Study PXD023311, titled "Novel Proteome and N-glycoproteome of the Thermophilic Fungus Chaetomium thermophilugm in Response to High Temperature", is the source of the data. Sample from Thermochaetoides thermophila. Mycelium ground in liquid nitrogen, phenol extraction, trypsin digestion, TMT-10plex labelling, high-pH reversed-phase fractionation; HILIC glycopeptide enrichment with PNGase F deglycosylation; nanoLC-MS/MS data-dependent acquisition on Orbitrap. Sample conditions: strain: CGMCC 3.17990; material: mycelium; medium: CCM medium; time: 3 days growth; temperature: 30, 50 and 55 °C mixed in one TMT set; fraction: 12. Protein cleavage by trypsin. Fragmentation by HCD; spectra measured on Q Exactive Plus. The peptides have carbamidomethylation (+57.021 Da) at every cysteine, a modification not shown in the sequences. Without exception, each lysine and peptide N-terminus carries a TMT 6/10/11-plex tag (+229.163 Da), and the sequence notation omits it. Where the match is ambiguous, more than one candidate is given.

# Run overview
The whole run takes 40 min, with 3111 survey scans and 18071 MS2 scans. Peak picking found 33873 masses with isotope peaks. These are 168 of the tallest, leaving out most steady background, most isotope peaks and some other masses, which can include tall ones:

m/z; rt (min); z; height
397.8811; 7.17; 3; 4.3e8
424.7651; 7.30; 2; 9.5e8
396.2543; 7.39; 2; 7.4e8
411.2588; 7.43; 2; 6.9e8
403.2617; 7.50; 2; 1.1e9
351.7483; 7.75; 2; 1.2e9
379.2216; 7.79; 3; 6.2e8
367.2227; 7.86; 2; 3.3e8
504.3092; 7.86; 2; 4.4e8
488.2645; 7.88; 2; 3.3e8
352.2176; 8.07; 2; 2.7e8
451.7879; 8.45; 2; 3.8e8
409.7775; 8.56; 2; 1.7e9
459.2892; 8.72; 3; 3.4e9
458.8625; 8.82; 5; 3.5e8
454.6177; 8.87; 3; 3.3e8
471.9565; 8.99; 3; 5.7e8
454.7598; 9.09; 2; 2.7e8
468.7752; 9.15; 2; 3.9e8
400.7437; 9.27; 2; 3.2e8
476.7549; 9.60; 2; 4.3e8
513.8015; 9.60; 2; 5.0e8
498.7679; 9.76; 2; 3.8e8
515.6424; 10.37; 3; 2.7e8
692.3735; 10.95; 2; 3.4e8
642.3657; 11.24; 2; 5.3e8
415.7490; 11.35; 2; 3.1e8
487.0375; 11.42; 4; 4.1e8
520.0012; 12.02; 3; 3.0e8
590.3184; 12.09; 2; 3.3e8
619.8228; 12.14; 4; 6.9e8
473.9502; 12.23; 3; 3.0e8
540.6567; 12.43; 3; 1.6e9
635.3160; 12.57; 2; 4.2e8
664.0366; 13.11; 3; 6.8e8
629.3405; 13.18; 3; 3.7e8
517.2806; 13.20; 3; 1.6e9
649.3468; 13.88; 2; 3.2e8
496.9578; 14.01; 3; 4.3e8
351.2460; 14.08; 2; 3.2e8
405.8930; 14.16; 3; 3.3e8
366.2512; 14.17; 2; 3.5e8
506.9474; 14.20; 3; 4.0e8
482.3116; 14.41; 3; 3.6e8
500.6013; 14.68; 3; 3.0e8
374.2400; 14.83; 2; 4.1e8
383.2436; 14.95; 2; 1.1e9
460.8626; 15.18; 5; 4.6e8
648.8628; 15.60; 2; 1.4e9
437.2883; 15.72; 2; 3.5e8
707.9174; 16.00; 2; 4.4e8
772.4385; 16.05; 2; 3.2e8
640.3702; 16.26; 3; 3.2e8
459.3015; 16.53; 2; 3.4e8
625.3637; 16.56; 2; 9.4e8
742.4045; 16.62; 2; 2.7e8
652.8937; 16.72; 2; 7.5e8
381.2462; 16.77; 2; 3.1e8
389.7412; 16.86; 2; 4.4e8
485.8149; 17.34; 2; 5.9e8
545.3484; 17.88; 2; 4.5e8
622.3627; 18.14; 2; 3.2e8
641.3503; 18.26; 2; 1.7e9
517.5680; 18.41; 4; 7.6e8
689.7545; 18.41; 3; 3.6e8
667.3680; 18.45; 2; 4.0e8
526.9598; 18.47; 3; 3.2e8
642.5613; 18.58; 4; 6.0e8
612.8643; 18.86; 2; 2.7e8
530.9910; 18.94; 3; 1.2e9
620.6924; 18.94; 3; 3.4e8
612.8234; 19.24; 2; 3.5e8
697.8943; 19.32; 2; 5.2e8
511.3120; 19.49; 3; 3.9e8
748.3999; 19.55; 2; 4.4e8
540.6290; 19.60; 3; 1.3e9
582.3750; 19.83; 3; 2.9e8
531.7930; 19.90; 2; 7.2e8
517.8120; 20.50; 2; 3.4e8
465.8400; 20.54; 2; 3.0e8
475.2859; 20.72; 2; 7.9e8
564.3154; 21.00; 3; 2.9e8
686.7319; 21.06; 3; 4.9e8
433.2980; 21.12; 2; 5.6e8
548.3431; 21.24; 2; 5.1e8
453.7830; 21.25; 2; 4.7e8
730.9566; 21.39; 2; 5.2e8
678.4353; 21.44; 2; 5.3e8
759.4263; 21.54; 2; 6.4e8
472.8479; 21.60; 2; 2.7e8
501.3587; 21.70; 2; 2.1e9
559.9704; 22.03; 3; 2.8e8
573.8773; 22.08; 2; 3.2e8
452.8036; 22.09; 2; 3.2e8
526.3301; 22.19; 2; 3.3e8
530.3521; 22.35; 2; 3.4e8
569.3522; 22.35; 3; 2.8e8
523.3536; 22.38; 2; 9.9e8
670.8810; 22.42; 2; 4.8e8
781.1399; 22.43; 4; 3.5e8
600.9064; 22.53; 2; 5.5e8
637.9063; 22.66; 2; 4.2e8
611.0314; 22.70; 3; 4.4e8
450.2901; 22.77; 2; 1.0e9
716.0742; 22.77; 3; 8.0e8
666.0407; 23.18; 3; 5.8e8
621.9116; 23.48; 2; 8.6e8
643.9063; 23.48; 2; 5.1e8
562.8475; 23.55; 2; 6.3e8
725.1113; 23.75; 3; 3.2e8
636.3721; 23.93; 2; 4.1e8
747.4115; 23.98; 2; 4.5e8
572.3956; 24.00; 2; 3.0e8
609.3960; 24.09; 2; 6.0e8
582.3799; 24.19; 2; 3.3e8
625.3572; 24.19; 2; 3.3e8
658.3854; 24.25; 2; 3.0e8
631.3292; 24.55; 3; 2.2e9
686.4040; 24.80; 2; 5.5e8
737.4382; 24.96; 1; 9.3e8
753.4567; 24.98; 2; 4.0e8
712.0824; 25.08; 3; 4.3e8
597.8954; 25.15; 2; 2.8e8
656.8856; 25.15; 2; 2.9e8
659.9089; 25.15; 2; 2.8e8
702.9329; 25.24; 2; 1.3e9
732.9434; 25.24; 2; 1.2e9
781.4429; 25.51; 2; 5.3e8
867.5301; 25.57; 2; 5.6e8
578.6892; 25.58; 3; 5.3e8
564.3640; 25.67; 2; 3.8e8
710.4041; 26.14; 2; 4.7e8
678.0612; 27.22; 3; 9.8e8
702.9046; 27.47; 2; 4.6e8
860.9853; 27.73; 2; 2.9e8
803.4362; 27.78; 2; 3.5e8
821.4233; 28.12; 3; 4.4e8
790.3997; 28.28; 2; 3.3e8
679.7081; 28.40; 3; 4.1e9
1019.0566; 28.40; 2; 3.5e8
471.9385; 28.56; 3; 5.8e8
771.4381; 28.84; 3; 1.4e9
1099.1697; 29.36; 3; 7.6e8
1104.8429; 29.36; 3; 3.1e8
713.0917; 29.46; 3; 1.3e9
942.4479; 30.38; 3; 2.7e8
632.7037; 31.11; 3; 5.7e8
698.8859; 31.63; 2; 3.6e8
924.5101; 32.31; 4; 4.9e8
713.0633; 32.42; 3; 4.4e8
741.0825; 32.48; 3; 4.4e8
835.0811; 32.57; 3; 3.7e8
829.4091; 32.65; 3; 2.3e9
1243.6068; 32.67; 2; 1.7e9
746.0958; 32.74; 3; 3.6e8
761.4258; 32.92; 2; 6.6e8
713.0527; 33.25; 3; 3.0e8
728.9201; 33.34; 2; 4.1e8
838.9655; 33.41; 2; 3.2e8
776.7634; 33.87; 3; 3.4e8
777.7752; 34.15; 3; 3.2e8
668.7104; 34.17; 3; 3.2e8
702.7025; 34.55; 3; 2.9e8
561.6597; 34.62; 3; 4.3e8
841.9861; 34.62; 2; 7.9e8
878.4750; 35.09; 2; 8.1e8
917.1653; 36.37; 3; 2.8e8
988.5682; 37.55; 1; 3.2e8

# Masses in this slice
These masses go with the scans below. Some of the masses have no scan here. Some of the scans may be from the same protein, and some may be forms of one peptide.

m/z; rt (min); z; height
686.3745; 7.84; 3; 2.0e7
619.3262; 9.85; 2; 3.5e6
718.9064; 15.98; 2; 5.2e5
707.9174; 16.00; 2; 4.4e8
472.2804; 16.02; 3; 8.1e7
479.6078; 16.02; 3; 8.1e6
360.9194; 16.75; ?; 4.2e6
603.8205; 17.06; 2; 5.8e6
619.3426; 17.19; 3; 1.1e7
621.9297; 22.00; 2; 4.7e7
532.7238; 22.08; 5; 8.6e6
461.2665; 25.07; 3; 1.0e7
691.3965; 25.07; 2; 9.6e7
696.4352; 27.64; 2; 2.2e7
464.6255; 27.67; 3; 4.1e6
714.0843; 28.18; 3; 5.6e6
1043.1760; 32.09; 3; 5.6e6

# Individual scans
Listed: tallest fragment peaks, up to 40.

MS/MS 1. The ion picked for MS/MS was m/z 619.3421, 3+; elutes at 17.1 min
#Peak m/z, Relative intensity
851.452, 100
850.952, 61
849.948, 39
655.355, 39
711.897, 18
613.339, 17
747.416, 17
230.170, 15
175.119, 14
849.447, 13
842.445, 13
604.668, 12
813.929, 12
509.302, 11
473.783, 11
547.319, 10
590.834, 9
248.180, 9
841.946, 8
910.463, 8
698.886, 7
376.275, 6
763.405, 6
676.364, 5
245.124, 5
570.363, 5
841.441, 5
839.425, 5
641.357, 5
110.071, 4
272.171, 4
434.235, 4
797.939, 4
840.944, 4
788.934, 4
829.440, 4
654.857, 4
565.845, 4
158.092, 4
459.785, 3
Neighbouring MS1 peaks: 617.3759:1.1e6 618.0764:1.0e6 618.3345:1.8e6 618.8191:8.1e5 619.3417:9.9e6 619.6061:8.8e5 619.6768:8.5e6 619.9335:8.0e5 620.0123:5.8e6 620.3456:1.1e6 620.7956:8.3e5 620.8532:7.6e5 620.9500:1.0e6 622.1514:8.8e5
Top hit: TEKEAYEIATSR - 99%
From: GPI-anchored wall transfer protein (CTHT_0073350, G0SHU0, Chaetomium thermophilum)
Fragment matches: 655.355 (b7²⁺) | 711.897 (b8²⁺) | 613.339 (precursor-H2O³⁺) | 747.416 (b9²⁺) | 230.170 (whole tag) | 175.119 (y1) | 509.302 (b5²⁺) | 473.783 (b4²⁺) | 547.319 (y5) | 590.834 (b6²⁺) | 910.463 (y8) | 698.886 (y10²⁺) | 763.405 (y11²⁺) | 676.364 (y6) | 245.124 (y2-NH3) | 839.425 (y7) | 434.235 (y4) | 797.939 (b10²⁺) | 788.934 (b10-H2O²⁺) | 158.092 (y1-NH3)

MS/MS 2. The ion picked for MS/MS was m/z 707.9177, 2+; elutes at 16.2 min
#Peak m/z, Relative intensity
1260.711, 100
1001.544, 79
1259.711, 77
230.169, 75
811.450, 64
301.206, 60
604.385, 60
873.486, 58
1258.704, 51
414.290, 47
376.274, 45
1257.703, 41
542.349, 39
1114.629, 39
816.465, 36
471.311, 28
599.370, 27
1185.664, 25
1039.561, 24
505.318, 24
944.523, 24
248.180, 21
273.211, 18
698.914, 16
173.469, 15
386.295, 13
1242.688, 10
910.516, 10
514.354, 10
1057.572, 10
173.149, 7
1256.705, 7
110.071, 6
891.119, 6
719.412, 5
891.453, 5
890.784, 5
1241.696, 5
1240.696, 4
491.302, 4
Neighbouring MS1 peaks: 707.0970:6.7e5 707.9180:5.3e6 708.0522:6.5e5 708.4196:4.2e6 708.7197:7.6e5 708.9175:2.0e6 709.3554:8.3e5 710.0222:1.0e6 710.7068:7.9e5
Top hit: AIGAGPDVEK - 99%
From: 60S ribosomal protein L4-like protein (CTHT_0061540, G0SFC3, Chaetomium thermophilum)
Fragment matches: 1001.544 (y8) | 230.169 (whole tag) | 811.450 (b7) | 301.206 (b1) | 604.385 (y3) | 873.486 (y6) | 414.290 (b2) | 376.274 (y1) | 542.349 (b4) | 1114.629 (y9) | 816.465 (y5) | 471.311 (b3) | 599.370 (b5) | 1039.561 (b9) | 505.318 (y2) | 944.523 (y7) | 273.211 (a1) | 698.914 (precursor-H2O²⁺) | 386.295 (a2) | 910.516 (b8) | 514.354 (a4) | 719.412 (y4)

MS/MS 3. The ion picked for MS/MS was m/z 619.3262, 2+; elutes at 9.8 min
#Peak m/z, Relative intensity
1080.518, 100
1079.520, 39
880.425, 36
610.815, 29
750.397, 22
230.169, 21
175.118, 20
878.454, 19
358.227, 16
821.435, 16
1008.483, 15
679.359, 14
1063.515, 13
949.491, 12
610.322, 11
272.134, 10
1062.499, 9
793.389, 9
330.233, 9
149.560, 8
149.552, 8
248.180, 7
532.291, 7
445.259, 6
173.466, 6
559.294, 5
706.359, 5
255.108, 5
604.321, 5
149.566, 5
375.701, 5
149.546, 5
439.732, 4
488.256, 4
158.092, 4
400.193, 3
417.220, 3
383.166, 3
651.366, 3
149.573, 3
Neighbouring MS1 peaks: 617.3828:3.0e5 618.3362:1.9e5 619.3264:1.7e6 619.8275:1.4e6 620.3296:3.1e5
Top hit: QSSFAAGANR - 99%
From: HTH La-type RNA-binding domain-containing protein (CTHT_0009940, G0S0G5, Chaetomium thermophilum)
Fragment matches: 880.425 (y9) | 610.815 (precursor-NH3²⁺) | 750.397 (b5) | 230.169 (whole tag) | 175.118 (y1) | 878.454 (b7) | 358.227 (b1) | 821.435 (b6) | 679.359 (b4) | 949.491 (b8) | 610.322 (precursor-H2O²⁺) | 272.134 (y2-NH3) | 793.389 (y8) | 330.233 (a1) | 532.291 (b3) | 445.259 (b2) | 559.294 (y6) | 706.359 (y7) | 488.256 (y5) | 158.092 (y1-NH3) | 400.193 (y4-NH3) | 417.220 (y4) | 651.366 (a4)

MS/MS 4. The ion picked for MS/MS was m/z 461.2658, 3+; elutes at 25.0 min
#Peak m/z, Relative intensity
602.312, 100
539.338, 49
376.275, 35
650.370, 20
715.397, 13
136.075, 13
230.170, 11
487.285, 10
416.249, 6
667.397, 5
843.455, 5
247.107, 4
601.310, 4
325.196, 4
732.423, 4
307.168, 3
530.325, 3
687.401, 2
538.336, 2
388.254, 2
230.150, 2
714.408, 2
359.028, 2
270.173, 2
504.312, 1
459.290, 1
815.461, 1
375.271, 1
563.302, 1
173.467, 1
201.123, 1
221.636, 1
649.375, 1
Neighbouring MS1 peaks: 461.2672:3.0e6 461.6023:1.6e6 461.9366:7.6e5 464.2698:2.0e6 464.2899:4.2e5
Top hit: WADLQYK - 99%
From: 40S ribosomal protein s23-like protein (CTHT_0005070, G0RY17, Chaetomium thermophilum)
Fragment matches: 602.312 (b3) | 539.338 (y2) | 376.275 (y1) | 650.370 (y3-NH3) | 715.397 (b4) | 136.075 (imm. Y) | 230.170 (whole tag) | 487.285 (b2) | 416.249 (b1) | 667.397 (y3) | 843.455 (b5) | 687.401 (a4) | 388.254 (a1) | 270.173 (y2²⁺) | 459.290 (a2) | 815.461 (a5)

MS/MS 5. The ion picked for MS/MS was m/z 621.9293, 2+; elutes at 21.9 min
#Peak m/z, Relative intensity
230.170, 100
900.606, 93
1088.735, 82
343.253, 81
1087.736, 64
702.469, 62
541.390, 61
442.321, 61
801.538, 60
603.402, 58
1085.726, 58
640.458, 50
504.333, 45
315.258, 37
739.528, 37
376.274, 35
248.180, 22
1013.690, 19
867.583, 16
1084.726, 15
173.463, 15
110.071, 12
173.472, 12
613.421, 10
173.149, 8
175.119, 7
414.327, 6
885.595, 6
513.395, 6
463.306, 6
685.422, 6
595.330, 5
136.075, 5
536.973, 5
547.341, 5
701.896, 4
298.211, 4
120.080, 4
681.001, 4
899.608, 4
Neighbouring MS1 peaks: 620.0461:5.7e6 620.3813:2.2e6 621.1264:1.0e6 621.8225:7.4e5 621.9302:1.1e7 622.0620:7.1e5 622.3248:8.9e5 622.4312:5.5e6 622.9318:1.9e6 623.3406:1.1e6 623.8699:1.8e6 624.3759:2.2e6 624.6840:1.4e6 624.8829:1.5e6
Top hit: IVVVVQK - 95%
From: Large ribosomal subunit protein uL14m (CTHT_0021740, G0S3M0, Chaetomium thermophilum)
Fragment matches: 230.170 (whole tag) | 900.606 (y6) | 343.253 (b1) | 702.469 (y4) | 541.390 (b3) | 442.321 (b2) | 801.538 (y5) | 603.402 (y3) | 640.458 (b4) | 504.333 (y2) | 315.258 (a1) | 739.528 (b5) | 376.274 (y1) | 867.583 (b6) | 613.421 (precursor-NH3²⁺) | 414.327 (a2) | 513.395 (a3) | 298.211 (internal-VVV)

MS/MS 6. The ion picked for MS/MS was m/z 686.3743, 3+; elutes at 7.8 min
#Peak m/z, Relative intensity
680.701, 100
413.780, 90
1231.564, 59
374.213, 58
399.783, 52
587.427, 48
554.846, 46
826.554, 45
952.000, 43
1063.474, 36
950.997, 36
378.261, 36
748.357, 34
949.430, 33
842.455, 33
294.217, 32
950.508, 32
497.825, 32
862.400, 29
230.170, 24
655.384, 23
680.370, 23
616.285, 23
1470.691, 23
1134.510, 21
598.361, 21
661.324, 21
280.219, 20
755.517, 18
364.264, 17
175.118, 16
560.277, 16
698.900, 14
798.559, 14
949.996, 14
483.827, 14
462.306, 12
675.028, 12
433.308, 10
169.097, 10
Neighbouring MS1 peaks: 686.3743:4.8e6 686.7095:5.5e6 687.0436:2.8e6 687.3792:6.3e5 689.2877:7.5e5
Top hit: KPAAPANSNSTADQAR - 99%
From: HTH La-type RNA-binding domain-containing protein (CTHT_0009940, G0S0G5, Chaetomium thermophilum)
Fragment matches: 680.701 (precursor-NH3³⁺) | 413.780 (b4²⁺) | 1231.564 (y12) | 374.213 (y3) | 587.427 (b1) | 554.846 (b7²⁺) | 826.554 (b4) | 1063.474 (y10) | 378.261 (b3²⁺) | 748.357 (y7) | 949.430 (y9) | 842.455 (b13²⁺) | 294.217 (b1²⁺) | 497.825 (b6²⁺) | 862.400 (y8) | 230.170 (whole tag) | 655.384 (b9²⁺) | 680.370 (precursor-H2O³⁺) | 616.285 (y12²⁺) | 1470.691 (y15) | 1134.510 (y11) | 598.361 (b8²⁺) | 661.324 (y6) | 755.517 (b3) | 175.118 (y1) | 560.277 (y5) | 698.900 (b10²⁺) | 798.559 (a4) | 462.306 (b5²⁺) | 169.097 (internal-PA)

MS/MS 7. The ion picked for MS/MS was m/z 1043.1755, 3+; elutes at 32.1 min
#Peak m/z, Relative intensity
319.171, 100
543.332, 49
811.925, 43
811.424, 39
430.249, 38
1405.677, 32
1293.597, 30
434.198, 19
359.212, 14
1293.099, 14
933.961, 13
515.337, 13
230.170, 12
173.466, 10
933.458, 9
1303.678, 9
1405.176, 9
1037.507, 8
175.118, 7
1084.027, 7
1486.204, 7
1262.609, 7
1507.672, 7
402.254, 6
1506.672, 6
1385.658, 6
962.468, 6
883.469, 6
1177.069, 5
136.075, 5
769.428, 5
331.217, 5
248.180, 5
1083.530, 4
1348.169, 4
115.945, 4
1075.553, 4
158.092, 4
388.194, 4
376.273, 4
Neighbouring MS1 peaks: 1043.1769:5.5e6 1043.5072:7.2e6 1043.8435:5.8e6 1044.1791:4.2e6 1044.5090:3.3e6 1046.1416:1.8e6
Top hit: EAIPENYTDEDIRNYLWQTLN(deam)SGR - 99%
From: Citrate synthase (CTHT_0010810, G0S0Q0, Chaetomium thermophilum)
Fragment matches: 319.171 (y3) | 543.332 (b3) | 811.925 (y13²⁺ M+1) | 811.424 (y13²⁺) | 430.249 (b2) | 1293.597 (y21²⁺ M+1) | 434.198 (y4) | 359.212 (b1) | 1293.099 (y21²⁺) | 933.961 (y15²⁺ M+1) | 515.337 (a3) | 230.170 (whole tag) | 933.458 (y15²⁺) | 1405.176 (b21²⁺) | 1037.507 (precursor-NH3³⁺) | 175.118 (y1) | 1084.027 (b16²⁺ M+1) | 1262.609 (b9) | 1507.672 (b11 M+1) | 402.254 (a2) | 1506.672 (b11) | 962.468 (y8) | 883.469 (b6) | 136.075 (imm. Y) | 769.428 (b5) | 331.217 (a1) | 1083.530 (b16²⁺) | 1075.553 (y9) | 158.092 (y1-NH3)

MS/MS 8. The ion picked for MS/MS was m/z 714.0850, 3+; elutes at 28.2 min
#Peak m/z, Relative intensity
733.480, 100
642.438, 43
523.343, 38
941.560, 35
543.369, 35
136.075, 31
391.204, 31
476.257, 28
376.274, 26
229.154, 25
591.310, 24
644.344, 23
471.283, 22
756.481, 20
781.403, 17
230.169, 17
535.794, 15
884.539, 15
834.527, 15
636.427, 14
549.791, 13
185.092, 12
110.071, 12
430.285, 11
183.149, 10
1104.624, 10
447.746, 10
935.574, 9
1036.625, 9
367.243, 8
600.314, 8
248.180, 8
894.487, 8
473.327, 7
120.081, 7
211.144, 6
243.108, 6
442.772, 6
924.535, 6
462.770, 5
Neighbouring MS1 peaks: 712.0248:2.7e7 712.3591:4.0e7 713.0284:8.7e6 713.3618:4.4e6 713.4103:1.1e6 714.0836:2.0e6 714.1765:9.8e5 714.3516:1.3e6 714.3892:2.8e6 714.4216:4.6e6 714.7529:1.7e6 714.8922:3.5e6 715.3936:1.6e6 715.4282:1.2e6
Top hit: TVLVNQGYTTTPLFK - 99%
From: Short-chain dehydrogenase/reductase 3 (CTHT_0053510, G0SDZ1, Chaetomium thermophilum)
Fragment matches: 733.480 (y4) | 642.438 (b4) | 523.343 (y2) | 941.560 (b7) | 543.369 (b3) | 136.075 (imm. Y) | 376.274 (y1) | 756.481 (b5) | 230.169 (whole tag) | 884.539 (b6) | 834.527 (y5) | 636.427 (y3) | 430.285 (b2) | 183.149 (internal-PL-CO) | 1104.624 (b8) | 935.574 (y6) | 1036.625 (y7) | 367.243 (y4²⁺) | 120.081 (imm. F) | 211.144 (internal-PL) | 243.108 (internal-NQ) | 924.535 (b7-NH3)

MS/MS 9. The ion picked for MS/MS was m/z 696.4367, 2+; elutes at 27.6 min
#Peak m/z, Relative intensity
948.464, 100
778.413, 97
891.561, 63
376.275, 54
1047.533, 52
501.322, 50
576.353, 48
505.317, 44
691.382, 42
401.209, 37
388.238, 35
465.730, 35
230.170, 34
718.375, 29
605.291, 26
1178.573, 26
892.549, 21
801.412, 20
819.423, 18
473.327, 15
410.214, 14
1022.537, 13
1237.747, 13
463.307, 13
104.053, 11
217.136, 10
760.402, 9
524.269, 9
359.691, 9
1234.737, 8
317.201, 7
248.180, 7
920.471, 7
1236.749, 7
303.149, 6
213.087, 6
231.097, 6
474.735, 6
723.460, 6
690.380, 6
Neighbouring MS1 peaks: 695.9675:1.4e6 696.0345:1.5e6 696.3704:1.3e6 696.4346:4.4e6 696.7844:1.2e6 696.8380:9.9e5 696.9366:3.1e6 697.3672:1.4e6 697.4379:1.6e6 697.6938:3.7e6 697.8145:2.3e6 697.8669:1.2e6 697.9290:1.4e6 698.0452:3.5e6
Top hit: SAIPAFLSK - 99%
From: Glutathione synthetase (CTHT_0023990, G0S540, Chaetomium thermophilum)
Fragment matches: 376.275 (y1) | 501.322 (b3) | 388.238 (b2) | 230.170 (whole tag) | 473.327 (a3) | 463.307 (y2) | 317.201 (b1) | 723.460 (y4)

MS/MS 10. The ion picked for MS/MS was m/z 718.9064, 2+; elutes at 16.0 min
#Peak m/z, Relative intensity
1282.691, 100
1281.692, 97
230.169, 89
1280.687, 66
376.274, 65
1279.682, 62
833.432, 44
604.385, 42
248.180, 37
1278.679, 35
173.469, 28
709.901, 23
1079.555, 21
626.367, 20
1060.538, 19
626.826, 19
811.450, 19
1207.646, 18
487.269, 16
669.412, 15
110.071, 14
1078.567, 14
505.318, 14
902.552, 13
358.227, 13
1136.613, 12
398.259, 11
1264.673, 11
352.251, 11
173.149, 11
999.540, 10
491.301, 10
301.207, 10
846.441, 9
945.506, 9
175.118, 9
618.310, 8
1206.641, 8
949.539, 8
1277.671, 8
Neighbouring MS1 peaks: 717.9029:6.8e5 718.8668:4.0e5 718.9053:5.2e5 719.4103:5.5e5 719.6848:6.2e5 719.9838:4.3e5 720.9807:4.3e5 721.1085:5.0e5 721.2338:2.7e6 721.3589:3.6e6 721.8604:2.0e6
Top hit: AIGAGPDVEK and a sodium ion in place of a proton (+21.982 Da), position not fixed by the fragments - 40%
From: 60S ribosomal protein L4-like protein (CTHT_0061540, G0SFC3, Chaetomium thermophilum), if the peptide is right
Fragment matches: 230.169 (whole tag) | 376.274 (y1) | 833.432 (b7) | 604.385 (y3) | 709.901 (precursor-H2O²⁺) | 505.318 (y2) | 1136.613 (y9) | 301.207 (b1)

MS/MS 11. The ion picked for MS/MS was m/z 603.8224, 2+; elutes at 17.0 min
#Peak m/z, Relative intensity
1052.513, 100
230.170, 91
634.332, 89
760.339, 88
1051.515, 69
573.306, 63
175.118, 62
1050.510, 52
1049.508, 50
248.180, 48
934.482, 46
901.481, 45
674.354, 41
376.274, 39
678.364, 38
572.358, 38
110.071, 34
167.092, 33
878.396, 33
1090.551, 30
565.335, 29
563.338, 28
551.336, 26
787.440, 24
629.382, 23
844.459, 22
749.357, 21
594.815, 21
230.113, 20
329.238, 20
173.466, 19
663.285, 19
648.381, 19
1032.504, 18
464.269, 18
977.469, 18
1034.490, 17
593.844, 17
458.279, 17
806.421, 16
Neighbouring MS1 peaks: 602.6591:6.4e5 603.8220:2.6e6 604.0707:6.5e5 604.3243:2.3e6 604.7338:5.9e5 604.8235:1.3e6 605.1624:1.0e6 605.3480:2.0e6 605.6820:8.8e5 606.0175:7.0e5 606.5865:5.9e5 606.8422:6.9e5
Top hit: VEN(deam)TIGGMR - 99%
From: Citrate synthase (CTHT_0010810, G0S0Q0, Chaetomium thermophilum)
Fragment matches: 230.170 (whole tag) | 634.332 (y6) | 573.306 (b3) | 175.118 (y1) | 901.481 (b7) | 674.354 (b4) | 878.396 (y8) | 787.440 (b5) | 844.459 (b6) | 749.357 (y7) | 594.815 (precursor-H2O²⁺) | 329.238 (b1) | 458.279 (b2)

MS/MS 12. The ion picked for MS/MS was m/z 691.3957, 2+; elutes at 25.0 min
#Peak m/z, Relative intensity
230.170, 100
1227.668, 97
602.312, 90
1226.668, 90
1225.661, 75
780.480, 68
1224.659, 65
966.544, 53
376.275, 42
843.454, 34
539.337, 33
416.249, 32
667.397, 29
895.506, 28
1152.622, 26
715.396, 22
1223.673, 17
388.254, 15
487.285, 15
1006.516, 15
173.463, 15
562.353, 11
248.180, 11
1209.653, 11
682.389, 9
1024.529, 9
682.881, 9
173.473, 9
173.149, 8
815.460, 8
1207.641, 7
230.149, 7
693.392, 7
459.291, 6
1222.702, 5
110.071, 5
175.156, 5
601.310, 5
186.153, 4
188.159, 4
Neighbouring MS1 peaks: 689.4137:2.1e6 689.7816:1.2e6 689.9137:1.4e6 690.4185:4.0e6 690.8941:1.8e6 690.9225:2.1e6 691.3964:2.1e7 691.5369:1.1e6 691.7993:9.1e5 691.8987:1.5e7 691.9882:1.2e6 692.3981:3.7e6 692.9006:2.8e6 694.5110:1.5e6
Same neutral mass as scan 4, at another charge and at about the same time. Recurring here: that scan's b1, b2, b3, b4, b5, y1, y2 and y3.
Top hit: WADLQYK - 99%
From: 40S ribosomal protein s23-like protein (CTHT_0005070, G0RY17, Chaetomium thermophilum)
Fragment matches: 230.170 (whole tag) | 602.312 (b3) | 780.480 (y4) | 966.544 (y6) | 376.275 (y1) | 843.454 (b5) | 539.337 (y2) | 416.249 (b1) | 667.397 (y3) | 895.506 (y5) | 715.396 (b4) | 388.254 (a1) | 487.285 (b2) | 1006.516 (b6) | 682.389 (precursor-H2O²⁺) | 682.881 (precursor-NH3²⁺) | 815.460 (a5) | 459.291 (a2)

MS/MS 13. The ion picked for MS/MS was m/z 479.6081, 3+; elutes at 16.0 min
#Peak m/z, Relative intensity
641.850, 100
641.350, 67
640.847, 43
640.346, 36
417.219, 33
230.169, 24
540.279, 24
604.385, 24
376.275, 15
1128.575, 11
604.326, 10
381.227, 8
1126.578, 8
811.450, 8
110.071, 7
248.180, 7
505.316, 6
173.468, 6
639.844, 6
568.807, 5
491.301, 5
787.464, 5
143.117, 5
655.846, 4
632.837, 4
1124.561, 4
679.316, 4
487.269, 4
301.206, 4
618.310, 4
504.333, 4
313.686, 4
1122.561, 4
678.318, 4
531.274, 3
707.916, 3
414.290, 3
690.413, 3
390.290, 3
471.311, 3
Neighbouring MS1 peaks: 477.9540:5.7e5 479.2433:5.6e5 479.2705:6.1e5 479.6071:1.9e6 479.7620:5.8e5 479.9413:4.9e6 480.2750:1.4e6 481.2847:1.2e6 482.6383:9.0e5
Top hit: AIGAGPDVEK with a sodium ion in place of a proton (+21.982 Da); the site is not settled - 40%
From: 60S ribosomal protein L4-like protein (CTHT_0061540, G0SFC3, Chaetomium thermophilum), if the peptide is right
Fragment matches: 230.169 (whole tag) | 604.385 (y3) | 376.275 (y1) | 505.316 (y2) | 568.807 (y9²⁺) | 301.206 (b1) | 414.290 (b2) | 471.311 (b3)

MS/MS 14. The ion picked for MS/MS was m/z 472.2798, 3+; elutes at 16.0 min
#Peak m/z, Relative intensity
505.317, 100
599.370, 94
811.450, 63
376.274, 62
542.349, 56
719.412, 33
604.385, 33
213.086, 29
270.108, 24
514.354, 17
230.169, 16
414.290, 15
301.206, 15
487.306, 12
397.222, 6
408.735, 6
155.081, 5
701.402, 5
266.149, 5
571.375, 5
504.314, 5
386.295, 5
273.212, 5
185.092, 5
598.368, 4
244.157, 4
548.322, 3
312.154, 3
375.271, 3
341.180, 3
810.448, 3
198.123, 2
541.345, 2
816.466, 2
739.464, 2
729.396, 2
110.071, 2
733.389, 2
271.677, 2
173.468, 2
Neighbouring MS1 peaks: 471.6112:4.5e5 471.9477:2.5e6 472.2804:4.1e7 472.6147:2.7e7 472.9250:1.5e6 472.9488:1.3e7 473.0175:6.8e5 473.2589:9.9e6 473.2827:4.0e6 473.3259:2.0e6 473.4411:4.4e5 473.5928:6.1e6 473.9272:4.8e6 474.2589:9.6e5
Same neutral mass as scan 2, in a different charge state and at about the same time. The peaks in common include scan 2's b4, b5, b7, y1, y2, y3, y4 and y5.
Top hit: AIGAGPDVEK - 99%
From: 60S ribosomal protein L4-like protein (CTHT_0061540, G0SFC3, Chaetomium thermophilum)
Fragment matches: 505.317 (y2) | 599.370 (b5) | 811.450 (b7) | 376.274 (y1) | 542.349 (b4) | 719.412 (y4) | 604.385 (y3) | 213.086 (internal-PD) | 270.108 (internal-GPD) | 514.354 (a4) | 230.169 (whole tag) | 414.290 (b2) | 301.206 (b1) | 487.306 (y2-H2O) | 408.735 (y5²⁺) | 155.081 (internal-GP) | 701.402 (y4-H2O) | 571.375 (a5) | 386.295 (a2) | 273.212 (a1) | 185.092 (internal-PD-CO) | 244.157 (y2-H2O²⁺) | 312.154 (internal-PDV) | 816.466 (y5)

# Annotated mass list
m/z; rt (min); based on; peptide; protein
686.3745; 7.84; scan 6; KPAAPANSNSTADQAR; HTH La-type RNA-binding domain-containing protein (G0S0G5)
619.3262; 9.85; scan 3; QSSFAAGANR; HTH La-type RNA-binding domain-containing protein (G0S0G5)
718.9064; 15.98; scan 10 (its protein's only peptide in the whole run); AIGAGPDVEK with a sodium ion in place of a proton (+21.982 Da) (unlocalised) (only a guess); 60S ribosomal protein L4-like protein (G0SFC3), if the peptide is right (rests on one peptide)
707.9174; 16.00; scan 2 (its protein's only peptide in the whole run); AIGAGPDVEK; 60S ribosomal protein L4-like protein (G0SFC3) (rests on one peptide)
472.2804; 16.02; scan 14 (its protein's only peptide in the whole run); AIGAGPDVEK; 60S ribosomal protein L4-like protein (G0SFC3) (rests on one peptide)
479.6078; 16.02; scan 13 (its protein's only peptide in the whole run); AIGAGPDVEK + a sodium ion in place of a proton (+21.982 Da) (site open) (only a guess); 60S ribosomal protein L4-like protein (G0SFC3), if the peptide is right (rests on one peptide)
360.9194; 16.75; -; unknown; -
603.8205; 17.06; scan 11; VEN(deam)TIGGMR; Citrate synthase (G0S0Q0)
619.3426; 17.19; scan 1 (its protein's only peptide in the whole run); TEKEAYEIATSR; GPI-anchored wall transfer protein (G0SHU0) (rests on one peptide)
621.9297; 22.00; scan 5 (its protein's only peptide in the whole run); IVVVVQK; Large ribosomal subunit protein uL14m (G0S3M0) (rests on one peptide)
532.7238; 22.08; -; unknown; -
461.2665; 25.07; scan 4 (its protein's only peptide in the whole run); WADLQYK; 40S ribosomal protein s23-like protein (G0RY17) (rests on one peptide)
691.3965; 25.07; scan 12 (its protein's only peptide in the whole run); WADLQYK; 40S ribosomal protein s23-like protein (G0RY17) (rests on one peptide)
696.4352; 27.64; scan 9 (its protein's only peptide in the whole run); SAIPAFLSK; Glutathione synthetase (G0S540) (rests on one peptide)
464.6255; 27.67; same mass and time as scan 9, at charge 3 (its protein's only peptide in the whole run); SAIPAFLSK; Glutathione synthetase (G0S540) (rests on one peptide)
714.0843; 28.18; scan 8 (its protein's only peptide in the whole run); TVLVNQGYTTTPLFK; Short-chain dehydrogenase/reductase 3 (G0SDZ1) (rests on one peptide)
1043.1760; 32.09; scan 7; EAIPENYTDEDIRNYLWQTLN(deam)SGR; Citrate synthase (G0S0Q0)

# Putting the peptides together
- Scans 3 and 6: 2 peptides of HTH La-type RNA-binding domain-containing protein (CTHT_0009940, G0S0G5, Chaetomium thermophilum). These scans cover residues 422-437 and 463-472 of its 1051 residues.
- Scans 7 and 11: 2 peptides of Citrate synthase (CTHT_0010810, G0S0Q0, Chaetomium thermophilum). These scans cover residues 68-76 and 324-347 of its 473 residues.